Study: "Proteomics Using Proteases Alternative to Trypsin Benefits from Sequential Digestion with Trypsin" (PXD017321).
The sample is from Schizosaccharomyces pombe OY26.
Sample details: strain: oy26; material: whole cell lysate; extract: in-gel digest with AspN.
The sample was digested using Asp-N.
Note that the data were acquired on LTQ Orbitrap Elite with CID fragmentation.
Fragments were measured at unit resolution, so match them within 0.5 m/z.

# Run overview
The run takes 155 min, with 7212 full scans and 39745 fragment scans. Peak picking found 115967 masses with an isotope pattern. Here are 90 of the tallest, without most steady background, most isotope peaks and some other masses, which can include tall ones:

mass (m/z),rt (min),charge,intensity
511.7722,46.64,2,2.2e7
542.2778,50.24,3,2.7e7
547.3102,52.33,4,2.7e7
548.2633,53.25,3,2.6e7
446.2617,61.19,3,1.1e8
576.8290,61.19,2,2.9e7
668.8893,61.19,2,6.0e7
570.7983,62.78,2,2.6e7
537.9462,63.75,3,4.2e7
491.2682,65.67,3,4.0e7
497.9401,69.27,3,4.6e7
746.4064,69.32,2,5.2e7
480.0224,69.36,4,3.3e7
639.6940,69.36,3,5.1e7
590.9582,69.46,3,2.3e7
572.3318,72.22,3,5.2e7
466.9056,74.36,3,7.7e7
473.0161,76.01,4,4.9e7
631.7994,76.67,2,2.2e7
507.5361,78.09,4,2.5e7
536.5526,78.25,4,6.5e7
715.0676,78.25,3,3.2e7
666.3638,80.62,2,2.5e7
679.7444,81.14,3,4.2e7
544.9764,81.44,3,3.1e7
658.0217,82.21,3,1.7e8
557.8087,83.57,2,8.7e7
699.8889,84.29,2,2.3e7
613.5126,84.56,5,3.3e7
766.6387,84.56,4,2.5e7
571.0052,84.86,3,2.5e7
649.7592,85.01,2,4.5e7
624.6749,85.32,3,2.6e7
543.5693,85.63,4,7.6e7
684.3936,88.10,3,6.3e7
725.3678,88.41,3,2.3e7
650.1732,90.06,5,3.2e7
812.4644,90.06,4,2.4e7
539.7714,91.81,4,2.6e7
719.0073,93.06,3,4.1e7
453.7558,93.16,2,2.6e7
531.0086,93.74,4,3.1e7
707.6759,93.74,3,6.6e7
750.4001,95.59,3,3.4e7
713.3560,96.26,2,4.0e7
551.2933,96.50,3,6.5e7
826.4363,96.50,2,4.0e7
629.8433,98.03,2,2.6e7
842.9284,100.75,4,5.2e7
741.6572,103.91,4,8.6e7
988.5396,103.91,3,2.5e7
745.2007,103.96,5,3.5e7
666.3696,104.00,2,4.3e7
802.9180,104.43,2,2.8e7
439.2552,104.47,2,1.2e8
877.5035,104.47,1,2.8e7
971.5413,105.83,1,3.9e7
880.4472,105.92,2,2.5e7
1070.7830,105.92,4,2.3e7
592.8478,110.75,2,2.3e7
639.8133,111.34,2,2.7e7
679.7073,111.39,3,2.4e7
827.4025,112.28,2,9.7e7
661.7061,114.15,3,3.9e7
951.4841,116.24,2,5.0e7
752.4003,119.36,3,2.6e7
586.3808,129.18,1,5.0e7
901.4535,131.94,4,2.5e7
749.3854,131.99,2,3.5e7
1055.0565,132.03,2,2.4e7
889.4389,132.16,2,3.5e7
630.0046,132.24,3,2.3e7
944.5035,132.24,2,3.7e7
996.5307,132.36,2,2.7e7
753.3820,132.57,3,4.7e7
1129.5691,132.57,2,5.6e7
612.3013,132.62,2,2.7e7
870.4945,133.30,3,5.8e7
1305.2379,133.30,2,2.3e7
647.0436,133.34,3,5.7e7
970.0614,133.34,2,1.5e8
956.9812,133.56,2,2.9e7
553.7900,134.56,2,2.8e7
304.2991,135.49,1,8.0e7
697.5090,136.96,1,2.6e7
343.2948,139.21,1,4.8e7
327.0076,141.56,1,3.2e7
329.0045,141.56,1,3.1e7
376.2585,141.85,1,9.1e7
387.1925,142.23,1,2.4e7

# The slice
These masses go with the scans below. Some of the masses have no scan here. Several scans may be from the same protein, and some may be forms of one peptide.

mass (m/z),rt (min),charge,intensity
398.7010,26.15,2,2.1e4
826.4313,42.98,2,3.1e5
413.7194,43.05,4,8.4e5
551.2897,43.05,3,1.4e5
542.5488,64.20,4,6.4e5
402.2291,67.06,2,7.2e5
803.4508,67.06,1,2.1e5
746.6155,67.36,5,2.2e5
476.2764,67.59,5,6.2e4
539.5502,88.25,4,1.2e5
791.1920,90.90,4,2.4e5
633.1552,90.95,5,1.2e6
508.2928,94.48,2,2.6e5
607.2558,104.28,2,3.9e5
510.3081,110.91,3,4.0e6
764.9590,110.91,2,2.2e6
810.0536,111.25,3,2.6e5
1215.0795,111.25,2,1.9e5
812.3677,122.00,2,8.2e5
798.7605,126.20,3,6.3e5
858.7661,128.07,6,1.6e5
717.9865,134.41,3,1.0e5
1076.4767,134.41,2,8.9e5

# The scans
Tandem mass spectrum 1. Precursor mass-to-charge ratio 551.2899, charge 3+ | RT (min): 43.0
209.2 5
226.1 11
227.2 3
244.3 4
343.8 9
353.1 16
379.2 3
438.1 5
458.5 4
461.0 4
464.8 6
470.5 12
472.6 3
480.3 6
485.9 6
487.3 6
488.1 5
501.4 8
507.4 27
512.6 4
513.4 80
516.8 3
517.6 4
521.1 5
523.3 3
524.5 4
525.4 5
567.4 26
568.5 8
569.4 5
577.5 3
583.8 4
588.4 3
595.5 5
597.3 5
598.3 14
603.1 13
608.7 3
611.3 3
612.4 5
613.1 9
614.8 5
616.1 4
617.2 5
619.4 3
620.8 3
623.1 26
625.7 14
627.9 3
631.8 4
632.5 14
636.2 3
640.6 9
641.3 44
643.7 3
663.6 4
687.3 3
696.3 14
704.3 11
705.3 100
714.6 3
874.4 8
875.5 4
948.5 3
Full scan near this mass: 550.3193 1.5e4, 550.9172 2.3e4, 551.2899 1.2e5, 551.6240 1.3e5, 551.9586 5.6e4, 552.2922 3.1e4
What each peak is: 226.1: b(2)-H2O+ | 244.3: b(2)+ | 353.1: y(6)++ | 379.2: y(3)+ | 470.5: y(13)+++ | 480.3: y(4)+ | 513.4: y(14)+++ | 567.4: y(5)+ | 568.5: y(5)+ isotope | 612.4: y(11)++ | 641.3: y(12)++ | 696.3: y(13)-NH3++ or y(13)-H2O++ | 704.3: y(6)+ | 705.3: y(13)++ | 874.4: y(8)+ | 875.5: y(8)+ isotope | 948.5: b(9)+
Putative peptide: DKKGSYVGIHSTGFR
ID confidence: 99%
Alternative assignments: n/a

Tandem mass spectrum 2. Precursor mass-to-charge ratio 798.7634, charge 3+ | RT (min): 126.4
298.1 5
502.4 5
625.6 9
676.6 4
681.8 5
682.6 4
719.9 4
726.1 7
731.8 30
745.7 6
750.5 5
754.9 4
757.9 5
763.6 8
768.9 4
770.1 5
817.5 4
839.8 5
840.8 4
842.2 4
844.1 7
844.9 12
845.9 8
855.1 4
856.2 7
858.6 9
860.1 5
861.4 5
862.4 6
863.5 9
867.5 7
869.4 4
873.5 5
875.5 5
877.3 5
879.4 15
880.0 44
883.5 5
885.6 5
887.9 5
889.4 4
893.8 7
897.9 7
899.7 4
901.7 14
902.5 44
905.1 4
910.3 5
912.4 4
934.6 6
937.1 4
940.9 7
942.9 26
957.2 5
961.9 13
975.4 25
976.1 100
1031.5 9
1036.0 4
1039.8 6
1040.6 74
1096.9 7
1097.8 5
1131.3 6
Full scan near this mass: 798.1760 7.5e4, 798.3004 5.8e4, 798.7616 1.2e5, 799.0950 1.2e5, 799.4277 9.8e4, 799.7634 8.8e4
What each peak is: 625.6: y(11)++ | 681.8: y(12)++ | 731.8: y(13)++ or y(19)+++ | 875.5: y(8)+ | 902.5: y(16)++ | 975.4: b(17)++ or y(17)++ | 1031.5: y(18)-NH3++ or y(18)-H2O++ | 1040.6: y(18)++
Putative peptide: DSLEFNQVVIFVKSVSRANEL
ID confidence: 99%
Alternative assignments: n/a

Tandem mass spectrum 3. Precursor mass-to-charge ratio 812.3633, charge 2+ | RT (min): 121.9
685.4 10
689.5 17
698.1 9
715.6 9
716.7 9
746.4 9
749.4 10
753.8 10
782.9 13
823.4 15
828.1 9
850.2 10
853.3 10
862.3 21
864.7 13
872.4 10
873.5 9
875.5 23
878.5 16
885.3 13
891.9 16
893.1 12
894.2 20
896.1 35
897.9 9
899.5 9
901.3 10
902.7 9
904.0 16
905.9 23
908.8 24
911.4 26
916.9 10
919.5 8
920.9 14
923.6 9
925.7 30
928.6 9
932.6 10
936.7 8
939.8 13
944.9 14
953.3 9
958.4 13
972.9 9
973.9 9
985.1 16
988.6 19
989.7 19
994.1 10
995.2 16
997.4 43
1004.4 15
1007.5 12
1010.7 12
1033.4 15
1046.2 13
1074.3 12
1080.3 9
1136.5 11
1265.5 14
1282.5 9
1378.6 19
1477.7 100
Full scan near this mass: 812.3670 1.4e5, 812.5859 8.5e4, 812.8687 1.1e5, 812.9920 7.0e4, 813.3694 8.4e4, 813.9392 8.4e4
What each peak is: 746.4: y(6)+ | 749.4: b(6)+ | 875.5: y(7)+ | 878.5: b(7)+ | 1004.4: y(8)+ | 1007.5: b(8)+ | 1136.5: b(9)+ | 1265.5: b(10)+ | 1282.5: y(10)+ | 1378.6: b(11)+ | 1477.7: b(12)+
Putative peptide: DLIDYEEEEELVQ
ID confidence: 99%
Alternative assignments: n/a

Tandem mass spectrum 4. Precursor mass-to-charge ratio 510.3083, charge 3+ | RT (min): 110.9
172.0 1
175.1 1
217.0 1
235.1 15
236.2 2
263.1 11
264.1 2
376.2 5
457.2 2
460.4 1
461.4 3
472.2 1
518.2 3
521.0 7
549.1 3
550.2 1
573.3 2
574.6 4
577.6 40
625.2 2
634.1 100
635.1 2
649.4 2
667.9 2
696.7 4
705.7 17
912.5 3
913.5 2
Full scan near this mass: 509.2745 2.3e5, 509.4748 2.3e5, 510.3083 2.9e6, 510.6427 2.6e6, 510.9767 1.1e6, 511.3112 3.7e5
What each peak is: 235.1: a(2)+ | 263.1: b(2)+ | 376.2: b(3)+ | 457.2: y(8)++ | 521.0: y(9)++ | 577.6: y(10)++ | 634.1: y(11)++ | 649.4: b(11)++ | 705.7: b(12)++ | 912.5: y(8)+ | 913.5: y(8)+ isotope
Putative peptide: DFLLKPELLRAIT
ID confidence: 99%
Alternative assignments: n/a

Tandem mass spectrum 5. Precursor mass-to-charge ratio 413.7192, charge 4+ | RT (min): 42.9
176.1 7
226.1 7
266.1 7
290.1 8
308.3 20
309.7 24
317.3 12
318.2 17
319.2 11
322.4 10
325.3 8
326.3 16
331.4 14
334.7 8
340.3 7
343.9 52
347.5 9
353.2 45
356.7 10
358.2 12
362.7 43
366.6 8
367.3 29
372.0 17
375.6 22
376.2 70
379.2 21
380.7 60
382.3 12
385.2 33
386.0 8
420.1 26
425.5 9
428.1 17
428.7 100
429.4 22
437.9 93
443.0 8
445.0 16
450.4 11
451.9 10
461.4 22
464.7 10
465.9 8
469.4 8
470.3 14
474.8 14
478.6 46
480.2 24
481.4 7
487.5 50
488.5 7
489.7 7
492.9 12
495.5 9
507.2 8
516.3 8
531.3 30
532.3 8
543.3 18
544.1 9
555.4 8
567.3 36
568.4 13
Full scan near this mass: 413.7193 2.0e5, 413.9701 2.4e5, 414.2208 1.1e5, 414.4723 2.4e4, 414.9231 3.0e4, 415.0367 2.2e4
Same neutral mass as scan 1, at another charge and at about the same time. Shared peaks include that scan's y(3)+, y(4)+ and y(5)+.
What each peak is: 226.1: b(2)-H2O+ | 322.4: y(2)+ | 340.3: b(6)++ | 362.7: b(10)+++ | 379.2: y(3)+ | 437.9: y(8)++ | 474.8: b(9)++ | 480.2: y(4)+ | 481.4: y(4)+ isotope | 487.5: y(9)++ | 516.3: b(5)+ | 543.3: b(10)++ | 567.3: y(5)+ | 568.4: y(5)+ isotope
Putative peptide: DKKGSYVGIHSTGFR
ID confidence: 99%
Alternative assignments: n/a

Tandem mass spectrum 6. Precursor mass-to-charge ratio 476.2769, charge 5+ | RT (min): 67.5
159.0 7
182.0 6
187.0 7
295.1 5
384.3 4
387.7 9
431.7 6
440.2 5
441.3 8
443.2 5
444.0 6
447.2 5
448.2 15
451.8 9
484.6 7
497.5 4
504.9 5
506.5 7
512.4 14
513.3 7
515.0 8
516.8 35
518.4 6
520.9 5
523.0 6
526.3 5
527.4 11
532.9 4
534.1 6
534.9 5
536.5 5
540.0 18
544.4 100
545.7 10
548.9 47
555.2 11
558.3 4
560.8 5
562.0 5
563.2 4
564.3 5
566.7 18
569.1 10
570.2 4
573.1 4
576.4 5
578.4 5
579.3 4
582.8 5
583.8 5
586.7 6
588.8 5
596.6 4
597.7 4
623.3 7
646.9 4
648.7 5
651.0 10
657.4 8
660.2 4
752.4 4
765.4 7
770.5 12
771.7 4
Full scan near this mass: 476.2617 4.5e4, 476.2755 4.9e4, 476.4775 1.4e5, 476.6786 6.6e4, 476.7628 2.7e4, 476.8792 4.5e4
What each peak is: 187.0: b(2)+ | 441.3: y(4)+ | 512.4: y(5)+ | 527.4: y(14)+++
Putative peptide: DAEIKLEKLVNRKQSLALTHA
ID confidence: 85%
Alternative assignments: n/a

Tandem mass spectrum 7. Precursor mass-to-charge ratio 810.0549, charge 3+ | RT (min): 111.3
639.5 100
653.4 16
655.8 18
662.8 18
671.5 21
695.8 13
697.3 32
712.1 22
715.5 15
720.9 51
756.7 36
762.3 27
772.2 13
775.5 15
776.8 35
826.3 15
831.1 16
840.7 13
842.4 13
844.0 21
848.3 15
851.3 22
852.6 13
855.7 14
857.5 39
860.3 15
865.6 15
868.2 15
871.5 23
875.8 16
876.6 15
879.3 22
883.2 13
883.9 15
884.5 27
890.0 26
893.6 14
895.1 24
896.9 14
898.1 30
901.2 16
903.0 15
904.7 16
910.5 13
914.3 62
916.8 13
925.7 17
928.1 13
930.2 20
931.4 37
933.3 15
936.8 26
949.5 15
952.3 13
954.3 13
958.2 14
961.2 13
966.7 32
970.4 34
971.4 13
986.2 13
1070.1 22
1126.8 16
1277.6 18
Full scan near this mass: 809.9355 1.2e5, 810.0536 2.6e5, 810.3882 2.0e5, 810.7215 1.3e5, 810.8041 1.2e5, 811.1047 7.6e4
What each peak is: 671.5: b(12)++ | 715.5: y(7)+ | 720.9: b(13)++ | 857.5: b(15)++ or b(8)+ | 970.4: b(17)++ | 1070.1: b(19)++ | 1126.8: b(20)++
Putative peptide: DSGFEHPSEVQQVC[Carbamidomethyl]IPQSILGT
ID confidence: 90%
Alternative assignments: n/a

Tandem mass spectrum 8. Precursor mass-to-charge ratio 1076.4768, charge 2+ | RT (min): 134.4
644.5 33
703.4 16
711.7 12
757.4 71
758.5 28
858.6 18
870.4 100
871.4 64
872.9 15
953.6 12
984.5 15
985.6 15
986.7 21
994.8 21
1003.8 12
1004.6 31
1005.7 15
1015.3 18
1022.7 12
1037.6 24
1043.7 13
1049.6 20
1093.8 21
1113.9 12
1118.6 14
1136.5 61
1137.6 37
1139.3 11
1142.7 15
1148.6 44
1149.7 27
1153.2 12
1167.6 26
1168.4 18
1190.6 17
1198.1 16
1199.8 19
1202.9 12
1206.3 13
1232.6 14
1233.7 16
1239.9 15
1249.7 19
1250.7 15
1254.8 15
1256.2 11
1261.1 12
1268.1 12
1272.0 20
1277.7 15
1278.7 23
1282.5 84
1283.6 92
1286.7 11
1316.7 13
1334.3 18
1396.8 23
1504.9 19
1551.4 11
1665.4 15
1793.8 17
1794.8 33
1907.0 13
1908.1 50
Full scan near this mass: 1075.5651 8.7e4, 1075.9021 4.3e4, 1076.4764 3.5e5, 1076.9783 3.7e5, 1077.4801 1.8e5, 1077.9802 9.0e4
Compared with scan 3, this peptide measures about 528.23 Da heavier. Shared peaks include scan 3's y(8)+ and y(10)+. Moved by the same mass: that scan's b(6)+ to 1277.7 (b(11)+ here), b(10)+ to 1793.8 (b(15)+ here), b(11)+ to 1907.0 (b(16)+ here).
What each peak is: 644.5: b(6)+ | 757.4: b(7)+ | 758.5: b(7)+ isotope | 870.4: b(8)+ | 871.4: b(8)+ isotope | 985.6: b(9)+ | 1004.6: y(8)+ | 1005.7: y(8)+ isotope | 1148.6: b(10)+ | 1149.7: b(10)+ isotope | 1167.6: y(9)+ | 1249.7: a(11)+ | 1277.7: b(11)+ | 1282.5: y(10)+ | 1793.8: b(15)+ | 1907.0: b(16)+
Putative peptide: [Acetyl]-ASAQEDLIDYEEEEELVQ
ID confidence: 90%
Alternative assignments: n/a

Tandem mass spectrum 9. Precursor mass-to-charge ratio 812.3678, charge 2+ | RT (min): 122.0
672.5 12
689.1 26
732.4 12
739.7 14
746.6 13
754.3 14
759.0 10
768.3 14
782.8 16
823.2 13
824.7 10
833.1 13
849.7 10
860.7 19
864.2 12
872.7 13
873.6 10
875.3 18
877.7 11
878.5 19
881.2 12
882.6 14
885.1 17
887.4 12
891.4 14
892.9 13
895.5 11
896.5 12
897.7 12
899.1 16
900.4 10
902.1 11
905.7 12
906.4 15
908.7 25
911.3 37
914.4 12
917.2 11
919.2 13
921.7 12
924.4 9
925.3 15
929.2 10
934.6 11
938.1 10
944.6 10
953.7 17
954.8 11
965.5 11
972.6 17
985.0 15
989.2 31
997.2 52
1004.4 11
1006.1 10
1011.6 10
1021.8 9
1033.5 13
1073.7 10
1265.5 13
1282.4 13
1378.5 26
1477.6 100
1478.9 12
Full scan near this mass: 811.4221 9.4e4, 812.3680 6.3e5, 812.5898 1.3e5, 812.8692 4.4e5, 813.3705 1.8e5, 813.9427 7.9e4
Same precursor as scan 3 and at about the same time. The peaks in common include that scan's b(10)+, b(11)+, b(12)+, y(7)+, y(8)+ and y(10)+.
What each peak is: 875.3: y(7)+ | 1004.4: y(8)+ | 1265.5: b(10)+ | 1282.4: y(10)+ | 1378.5: b(11)+ | 1477.6: b(12)+
Putative peptide: DLIDYEEEEELVQ
ID confidence: 99%
Alternative assignments: n/a

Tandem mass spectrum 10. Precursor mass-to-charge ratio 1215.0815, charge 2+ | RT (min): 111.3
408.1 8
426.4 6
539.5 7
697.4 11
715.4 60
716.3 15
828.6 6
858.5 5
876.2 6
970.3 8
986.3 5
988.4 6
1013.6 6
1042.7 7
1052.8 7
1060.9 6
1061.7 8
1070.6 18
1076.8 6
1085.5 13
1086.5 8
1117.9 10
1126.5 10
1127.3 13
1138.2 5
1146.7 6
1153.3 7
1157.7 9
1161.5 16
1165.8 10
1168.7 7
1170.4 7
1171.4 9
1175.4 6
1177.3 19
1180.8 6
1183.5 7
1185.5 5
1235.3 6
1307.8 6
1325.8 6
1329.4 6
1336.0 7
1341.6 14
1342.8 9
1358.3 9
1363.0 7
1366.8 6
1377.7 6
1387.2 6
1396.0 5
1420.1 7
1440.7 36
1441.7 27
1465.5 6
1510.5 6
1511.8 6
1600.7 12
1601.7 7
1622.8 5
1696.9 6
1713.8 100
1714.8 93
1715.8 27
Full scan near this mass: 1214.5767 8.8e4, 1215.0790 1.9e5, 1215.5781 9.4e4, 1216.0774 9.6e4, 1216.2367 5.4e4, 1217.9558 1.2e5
What each peak is: 697.4: y(7)-H2O+ | 715.4: y(7)+ | 716.3: y(7)+ isotope | 828.6: y(8)+ | 986.3: b(9)+ | 988.4: y(9)+ | 1070.6: y(10)-NH3+ | 1085.5: b(10)+ | 1086.5: b(10)+ isotope | 1126.5: b(20)++ | 1185.5: a(11)+ | 1325.8: y(12)-H2O+ | 1341.6: b(12)+ | 1342.8: b(12)+ isotope | 1440.7: b(13)+ | 1441.7: b(13)+ isotope | 1600.7: b(14)+ | 1601.7: b(14)+ isotope | 1696.9: b(15)-NH3+ | 1713.8: b(15)+ | 1714.8: b(15)+ isotope
Putative peptide: DSGFEHPSEVQQVC[Carbamidomethyl]IPQSILGT selected as M+1
ID confidence: 90%
Alternative assignments: n/a

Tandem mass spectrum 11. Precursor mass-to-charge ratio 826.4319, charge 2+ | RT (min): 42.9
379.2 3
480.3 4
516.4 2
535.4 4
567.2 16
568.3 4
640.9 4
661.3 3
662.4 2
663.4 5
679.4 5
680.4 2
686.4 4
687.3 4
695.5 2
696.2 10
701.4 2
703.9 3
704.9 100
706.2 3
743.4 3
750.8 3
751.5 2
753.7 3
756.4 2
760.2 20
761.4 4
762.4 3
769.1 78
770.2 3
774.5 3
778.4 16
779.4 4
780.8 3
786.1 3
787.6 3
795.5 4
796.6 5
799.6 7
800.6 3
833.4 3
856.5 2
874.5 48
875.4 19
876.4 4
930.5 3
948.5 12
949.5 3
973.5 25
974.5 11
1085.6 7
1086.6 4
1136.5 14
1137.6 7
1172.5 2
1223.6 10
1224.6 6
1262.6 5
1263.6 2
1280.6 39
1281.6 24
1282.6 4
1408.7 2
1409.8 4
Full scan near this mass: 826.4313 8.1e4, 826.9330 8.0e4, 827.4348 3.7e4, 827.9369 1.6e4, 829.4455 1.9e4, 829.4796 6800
The same neutral mass as scan 1, at another charge and at about the same time. The peaks in common include that scan's b(9)+, y(3)+, y(4)+, y(5)+, y(8)+, y(12)++ and y(13)++.
What each peak is: 379.2: y(3)+ | 480.3: y(4)+ | 567.2: y(5)+ | 568.3: y(5)+ isotope | 640.9: y(12)++ | 661.3: b(6)-H2O+ | 662.4: b(6)-NH3+ | 679.4: b(6)+ | 680.4: b(6)+ isotope | 687.3: y(6)-NH3+ | 704.9: y(13)++ | 769.1: y(14)++ | 778.4: b(7)+ | 779.4: b(7)+ isotope | 856.5: y(8)-H2O+ | 874.5: y(8)+ | 875.4: y(8)+ isotope | 930.5: b(9)-H2O+ | 948.5: b(9)+ | 949.5: b(9)+ isotope | 973.5: y(9)+ | 974.5: y(9)+ isotope | 1085.6: b(10)+ | 1086.6: b(10)+ isotope | 1136.5: y(10)+ | 1137.6: y(10)+ isotope | 1172.5: b(11)+ | 1223.6: y(11)+ | 1224.6: y(11)+ isotope | 1262.6: y(12)-H2O+ | 1280.6: y(12)+ | 1281.6: y(12)+ isotope | 1408.7: y(13)+
Putative peptide: DKKGSYVGIHSTGFR
ID confidence: 99%
Alternative assignments: n/a

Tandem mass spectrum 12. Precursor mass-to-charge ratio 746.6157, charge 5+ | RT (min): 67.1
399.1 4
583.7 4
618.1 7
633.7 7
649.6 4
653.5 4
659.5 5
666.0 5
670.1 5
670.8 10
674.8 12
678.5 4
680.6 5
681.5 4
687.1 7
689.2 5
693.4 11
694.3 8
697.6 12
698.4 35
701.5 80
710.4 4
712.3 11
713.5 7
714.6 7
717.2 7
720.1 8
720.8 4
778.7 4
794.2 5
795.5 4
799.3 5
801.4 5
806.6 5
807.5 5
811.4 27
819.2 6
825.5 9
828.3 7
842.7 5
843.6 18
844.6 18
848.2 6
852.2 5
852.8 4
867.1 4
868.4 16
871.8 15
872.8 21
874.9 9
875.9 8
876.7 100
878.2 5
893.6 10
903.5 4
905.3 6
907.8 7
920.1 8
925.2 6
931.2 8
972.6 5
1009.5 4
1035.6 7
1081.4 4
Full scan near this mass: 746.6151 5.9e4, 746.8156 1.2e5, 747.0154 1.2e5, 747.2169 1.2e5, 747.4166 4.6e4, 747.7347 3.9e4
What each peak is: none
Putative peptide: no peptide assigned

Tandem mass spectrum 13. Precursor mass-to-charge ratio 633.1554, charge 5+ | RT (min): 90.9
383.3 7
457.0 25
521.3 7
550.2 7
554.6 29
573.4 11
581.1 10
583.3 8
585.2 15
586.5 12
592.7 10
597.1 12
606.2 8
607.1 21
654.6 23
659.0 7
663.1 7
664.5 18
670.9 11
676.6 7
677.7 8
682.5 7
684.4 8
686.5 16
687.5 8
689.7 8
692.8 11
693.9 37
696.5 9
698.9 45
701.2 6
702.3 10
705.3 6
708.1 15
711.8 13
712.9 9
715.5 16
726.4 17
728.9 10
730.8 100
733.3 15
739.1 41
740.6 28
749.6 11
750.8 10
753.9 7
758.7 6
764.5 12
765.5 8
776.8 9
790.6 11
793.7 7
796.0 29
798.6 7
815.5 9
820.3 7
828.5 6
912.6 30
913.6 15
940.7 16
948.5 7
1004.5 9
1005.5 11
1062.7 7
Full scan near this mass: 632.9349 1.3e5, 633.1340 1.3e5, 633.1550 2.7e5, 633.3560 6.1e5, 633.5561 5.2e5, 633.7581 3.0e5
What each peak is: 573.4: y(5)+ | 686.5: y(6)+ | 687.5: y(6)+ isotope | 730.8: b(14)-H2O++ or b(14)-NH3++ | 739.1: y(19)+++ | 815.5: y(7)+ | 912.6: y(8)+ | 913.6: y(8)+ isotope
Putative peptide: DKKGSYVGIHSTGFRDFLLKPELLRAIT
ID confidence: 99%
Alternative assignments: n/a

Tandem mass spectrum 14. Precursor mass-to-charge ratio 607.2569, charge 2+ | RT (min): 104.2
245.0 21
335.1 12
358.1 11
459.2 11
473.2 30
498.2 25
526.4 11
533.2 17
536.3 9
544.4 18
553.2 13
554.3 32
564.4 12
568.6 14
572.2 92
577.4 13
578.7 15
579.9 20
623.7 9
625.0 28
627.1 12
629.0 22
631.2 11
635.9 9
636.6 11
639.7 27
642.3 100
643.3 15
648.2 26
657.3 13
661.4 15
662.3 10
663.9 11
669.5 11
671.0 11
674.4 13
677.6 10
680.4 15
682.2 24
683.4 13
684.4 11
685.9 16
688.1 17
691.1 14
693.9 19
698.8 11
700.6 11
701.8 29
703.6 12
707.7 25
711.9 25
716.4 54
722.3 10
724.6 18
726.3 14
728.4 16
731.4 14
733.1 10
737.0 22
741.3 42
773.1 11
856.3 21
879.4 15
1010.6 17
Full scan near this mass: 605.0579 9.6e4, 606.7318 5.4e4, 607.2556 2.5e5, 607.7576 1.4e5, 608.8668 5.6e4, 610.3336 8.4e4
What each peak is: 245.0: b(2)+ | 335.1: y(3)+ | 358.1: b(3)+ | 473.2: b(4)+ | 498.2: y(4)+ | 554.3: b(5)-H2O+ | 572.2: b(5)+ | 642.3: y(6)+ | 643.3: y(6)+ isotope | 716.4: b(7)+ | 741.3: y(7)+ | 856.3: y(8)+ | 879.4: b(8)+
Putative peptide: DEIDVGSYMNA
ID confidence: 99%
Alternative assignments: n/a

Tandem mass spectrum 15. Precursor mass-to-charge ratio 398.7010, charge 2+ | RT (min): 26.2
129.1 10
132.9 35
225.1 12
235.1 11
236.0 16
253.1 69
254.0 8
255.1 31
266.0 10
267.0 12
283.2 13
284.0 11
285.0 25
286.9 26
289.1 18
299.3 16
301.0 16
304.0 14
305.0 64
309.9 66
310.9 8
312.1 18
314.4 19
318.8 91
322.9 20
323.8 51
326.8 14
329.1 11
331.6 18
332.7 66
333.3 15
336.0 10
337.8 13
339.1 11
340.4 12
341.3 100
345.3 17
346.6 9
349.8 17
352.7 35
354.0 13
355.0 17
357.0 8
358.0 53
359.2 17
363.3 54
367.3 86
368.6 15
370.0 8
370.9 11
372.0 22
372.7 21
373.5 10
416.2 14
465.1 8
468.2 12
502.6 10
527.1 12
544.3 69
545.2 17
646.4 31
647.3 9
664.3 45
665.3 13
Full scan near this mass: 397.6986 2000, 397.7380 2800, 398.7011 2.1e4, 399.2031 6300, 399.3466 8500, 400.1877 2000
What each peak is: 132.9: y(1)+ | 225.1: a(2)+ | 235.1: b(2)-H2O+ | 253.1: b(2)+ | 329.1: y(3)+ | 341.3: y(6)++ | 416.2: y(4)+ | 468.2: b(4)+ | 544.3: y(5)+ | 545.2: y(5)+ isotope | 664.3: b(6)+ | 665.3: b(6)+ isotope
Putative peptide: DHKSPVN
ID confidence: 99%
Alternative assignments: n/a

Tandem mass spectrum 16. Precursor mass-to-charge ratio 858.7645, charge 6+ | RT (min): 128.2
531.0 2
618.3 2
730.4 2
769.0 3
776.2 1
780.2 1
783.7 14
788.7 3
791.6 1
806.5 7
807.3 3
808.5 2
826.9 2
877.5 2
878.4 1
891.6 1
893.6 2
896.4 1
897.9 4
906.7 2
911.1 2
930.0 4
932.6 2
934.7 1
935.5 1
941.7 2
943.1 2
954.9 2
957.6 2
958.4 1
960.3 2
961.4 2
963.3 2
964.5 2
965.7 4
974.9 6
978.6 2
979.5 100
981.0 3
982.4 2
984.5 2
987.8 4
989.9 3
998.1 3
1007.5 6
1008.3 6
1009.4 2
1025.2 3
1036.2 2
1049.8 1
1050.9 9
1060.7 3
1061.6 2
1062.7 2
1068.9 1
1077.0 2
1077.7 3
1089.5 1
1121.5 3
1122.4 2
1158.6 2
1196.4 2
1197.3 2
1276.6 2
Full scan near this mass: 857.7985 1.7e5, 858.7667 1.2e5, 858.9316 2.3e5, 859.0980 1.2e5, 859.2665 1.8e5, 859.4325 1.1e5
What each peak is: none
Putative peptide: unidentified

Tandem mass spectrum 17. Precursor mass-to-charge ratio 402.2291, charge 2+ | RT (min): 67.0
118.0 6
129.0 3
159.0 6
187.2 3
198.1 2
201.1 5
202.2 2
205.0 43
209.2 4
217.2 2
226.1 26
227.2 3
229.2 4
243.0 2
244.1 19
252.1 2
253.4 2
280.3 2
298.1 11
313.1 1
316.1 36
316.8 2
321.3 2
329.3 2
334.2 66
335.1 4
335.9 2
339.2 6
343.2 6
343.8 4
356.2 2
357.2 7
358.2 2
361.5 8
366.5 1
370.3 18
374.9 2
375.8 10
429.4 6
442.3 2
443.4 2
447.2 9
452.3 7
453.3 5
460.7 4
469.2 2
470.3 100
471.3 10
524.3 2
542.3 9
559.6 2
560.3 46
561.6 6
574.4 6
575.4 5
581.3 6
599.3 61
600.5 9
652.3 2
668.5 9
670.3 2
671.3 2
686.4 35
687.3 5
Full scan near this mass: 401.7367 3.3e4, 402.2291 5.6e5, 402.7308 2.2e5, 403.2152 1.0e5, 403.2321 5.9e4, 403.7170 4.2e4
What each peak is: 187.2: y(2)-H2O+ | 205.0: y(2)+ | 226.1: b(2)-H2O+ | 244.1: b(2)+ | 316.1: y(3)-H2O+ | 329.3: a(3)+ | 334.2: y(3)+ | 339.2: b(3)-H2O+ | 357.2: b(3)+ | 358.2: b(3)+ isotope | 442.3: a(4)+ | 447.2: y(4)+ | 452.3: b(4)-H2O+ | 470.3: b(4)+ | 471.3: b(4)+ isotope | 542.3: y(5)-H2O+ | 560.3: y(5)+ | 581.3: b(5)-H2O+ | 599.3: b(5)+ | 600.5: b(5)+ isotope | 668.5: b(6)-H2O+ | 686.4: b(6)+ | 687.3: b(6)+ isotope
Putative peptide: DKLLESV
ID confidence: 99%
Alternative assignments: n/a

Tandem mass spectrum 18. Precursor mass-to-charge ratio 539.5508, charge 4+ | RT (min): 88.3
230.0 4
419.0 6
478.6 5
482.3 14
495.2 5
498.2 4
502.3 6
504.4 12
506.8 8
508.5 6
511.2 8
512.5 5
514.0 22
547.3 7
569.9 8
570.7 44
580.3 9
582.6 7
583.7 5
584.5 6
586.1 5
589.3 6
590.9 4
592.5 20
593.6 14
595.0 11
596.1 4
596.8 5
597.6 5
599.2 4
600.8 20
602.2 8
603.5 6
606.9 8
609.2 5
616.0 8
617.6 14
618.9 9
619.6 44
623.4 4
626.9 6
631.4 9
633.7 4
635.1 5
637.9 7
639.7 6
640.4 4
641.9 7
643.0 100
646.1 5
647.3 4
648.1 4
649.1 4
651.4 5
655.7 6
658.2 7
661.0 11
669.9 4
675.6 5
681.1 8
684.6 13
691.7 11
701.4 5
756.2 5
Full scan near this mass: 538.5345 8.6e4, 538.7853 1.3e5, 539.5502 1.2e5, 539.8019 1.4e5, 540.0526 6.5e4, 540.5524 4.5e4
What each peak is: 230.0: b(2)+ | 514.0: y(8)++ | 547.3: b(5)+ | 570.7: y(9)++ | 617.6: b(16)+++ | 643.0: y(16)+++ | 691.7: y(11)++
Putative peptide: DNAFVVKEILSNRHILMR
ID confidence: 98%
Alternative assignments: n/a

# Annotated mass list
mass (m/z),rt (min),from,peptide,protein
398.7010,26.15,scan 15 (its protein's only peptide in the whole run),DHKSPVN,pop3 (rests on one peptide)
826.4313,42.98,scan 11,DKKGSYVGIHSTGFR,uap56
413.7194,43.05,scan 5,DKKGSYVGIHSTGFR,uap56
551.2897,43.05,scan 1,DKKGSYVGIHSTGFR,uap56
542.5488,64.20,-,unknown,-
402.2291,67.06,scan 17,DKLLESV,uap56
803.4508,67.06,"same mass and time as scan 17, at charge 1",DKLLESV,uap56
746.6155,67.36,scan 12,unknown,-
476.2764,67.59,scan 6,DAEIKLEKLVNRKQSLALTHA,vps17
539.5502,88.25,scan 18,DNAFVVKEILSNRHILMR,vps17
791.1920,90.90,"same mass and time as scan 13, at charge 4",DKKGSYVGIHSTGFRDFLLKPELLRAIT,uap56
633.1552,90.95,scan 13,DKKGSYVGIHSTGFRDFLLKPELLRAIT,uap56
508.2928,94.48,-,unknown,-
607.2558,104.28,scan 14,DEIDVGSYMNA,uap56
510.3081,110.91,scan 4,DFLLKPELLRAIT,uap56
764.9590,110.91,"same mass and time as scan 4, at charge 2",DFLLKPELLRAIT,uap56
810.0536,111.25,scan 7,DSGFEHPSEVQQVC[Carbamidomethyl]IPQSILGT,uap56
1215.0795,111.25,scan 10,DSGFEHPSEVQQVC[Carbamidomethyl]IPQSILGT selected as M+1,uap56
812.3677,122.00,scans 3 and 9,DLIDYEEEEELVQ,uap56
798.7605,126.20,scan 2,DSLEFNQVVIFVKSVSRANEL,uap56
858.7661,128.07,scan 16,unknown,-
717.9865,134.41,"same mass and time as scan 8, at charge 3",[Acetyl]-ASAQEDLIDYEEEEELVQ,uap56
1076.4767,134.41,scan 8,[Acetyl]-ASAQEDLIDYEEEEELVQ,uap56

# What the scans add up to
- Scans 1, 2, 3, 4, 5, 7, 8, 9, 10, 11, 13, 14 and 17: 9 peptides of ATP-dependent RNA helicase uap56 (uap56, O13792). These scans cover residues 2-19, 40-89, 207-213, 291-311 and 424-434 of its 434 residues.
- Scans 6 and 18: 2 peptides of Vacuolar protein sorting-associated protein 17 (vps17, Q9URW7). These scans cover residues 259-279 and 335-352 of its 549 residues.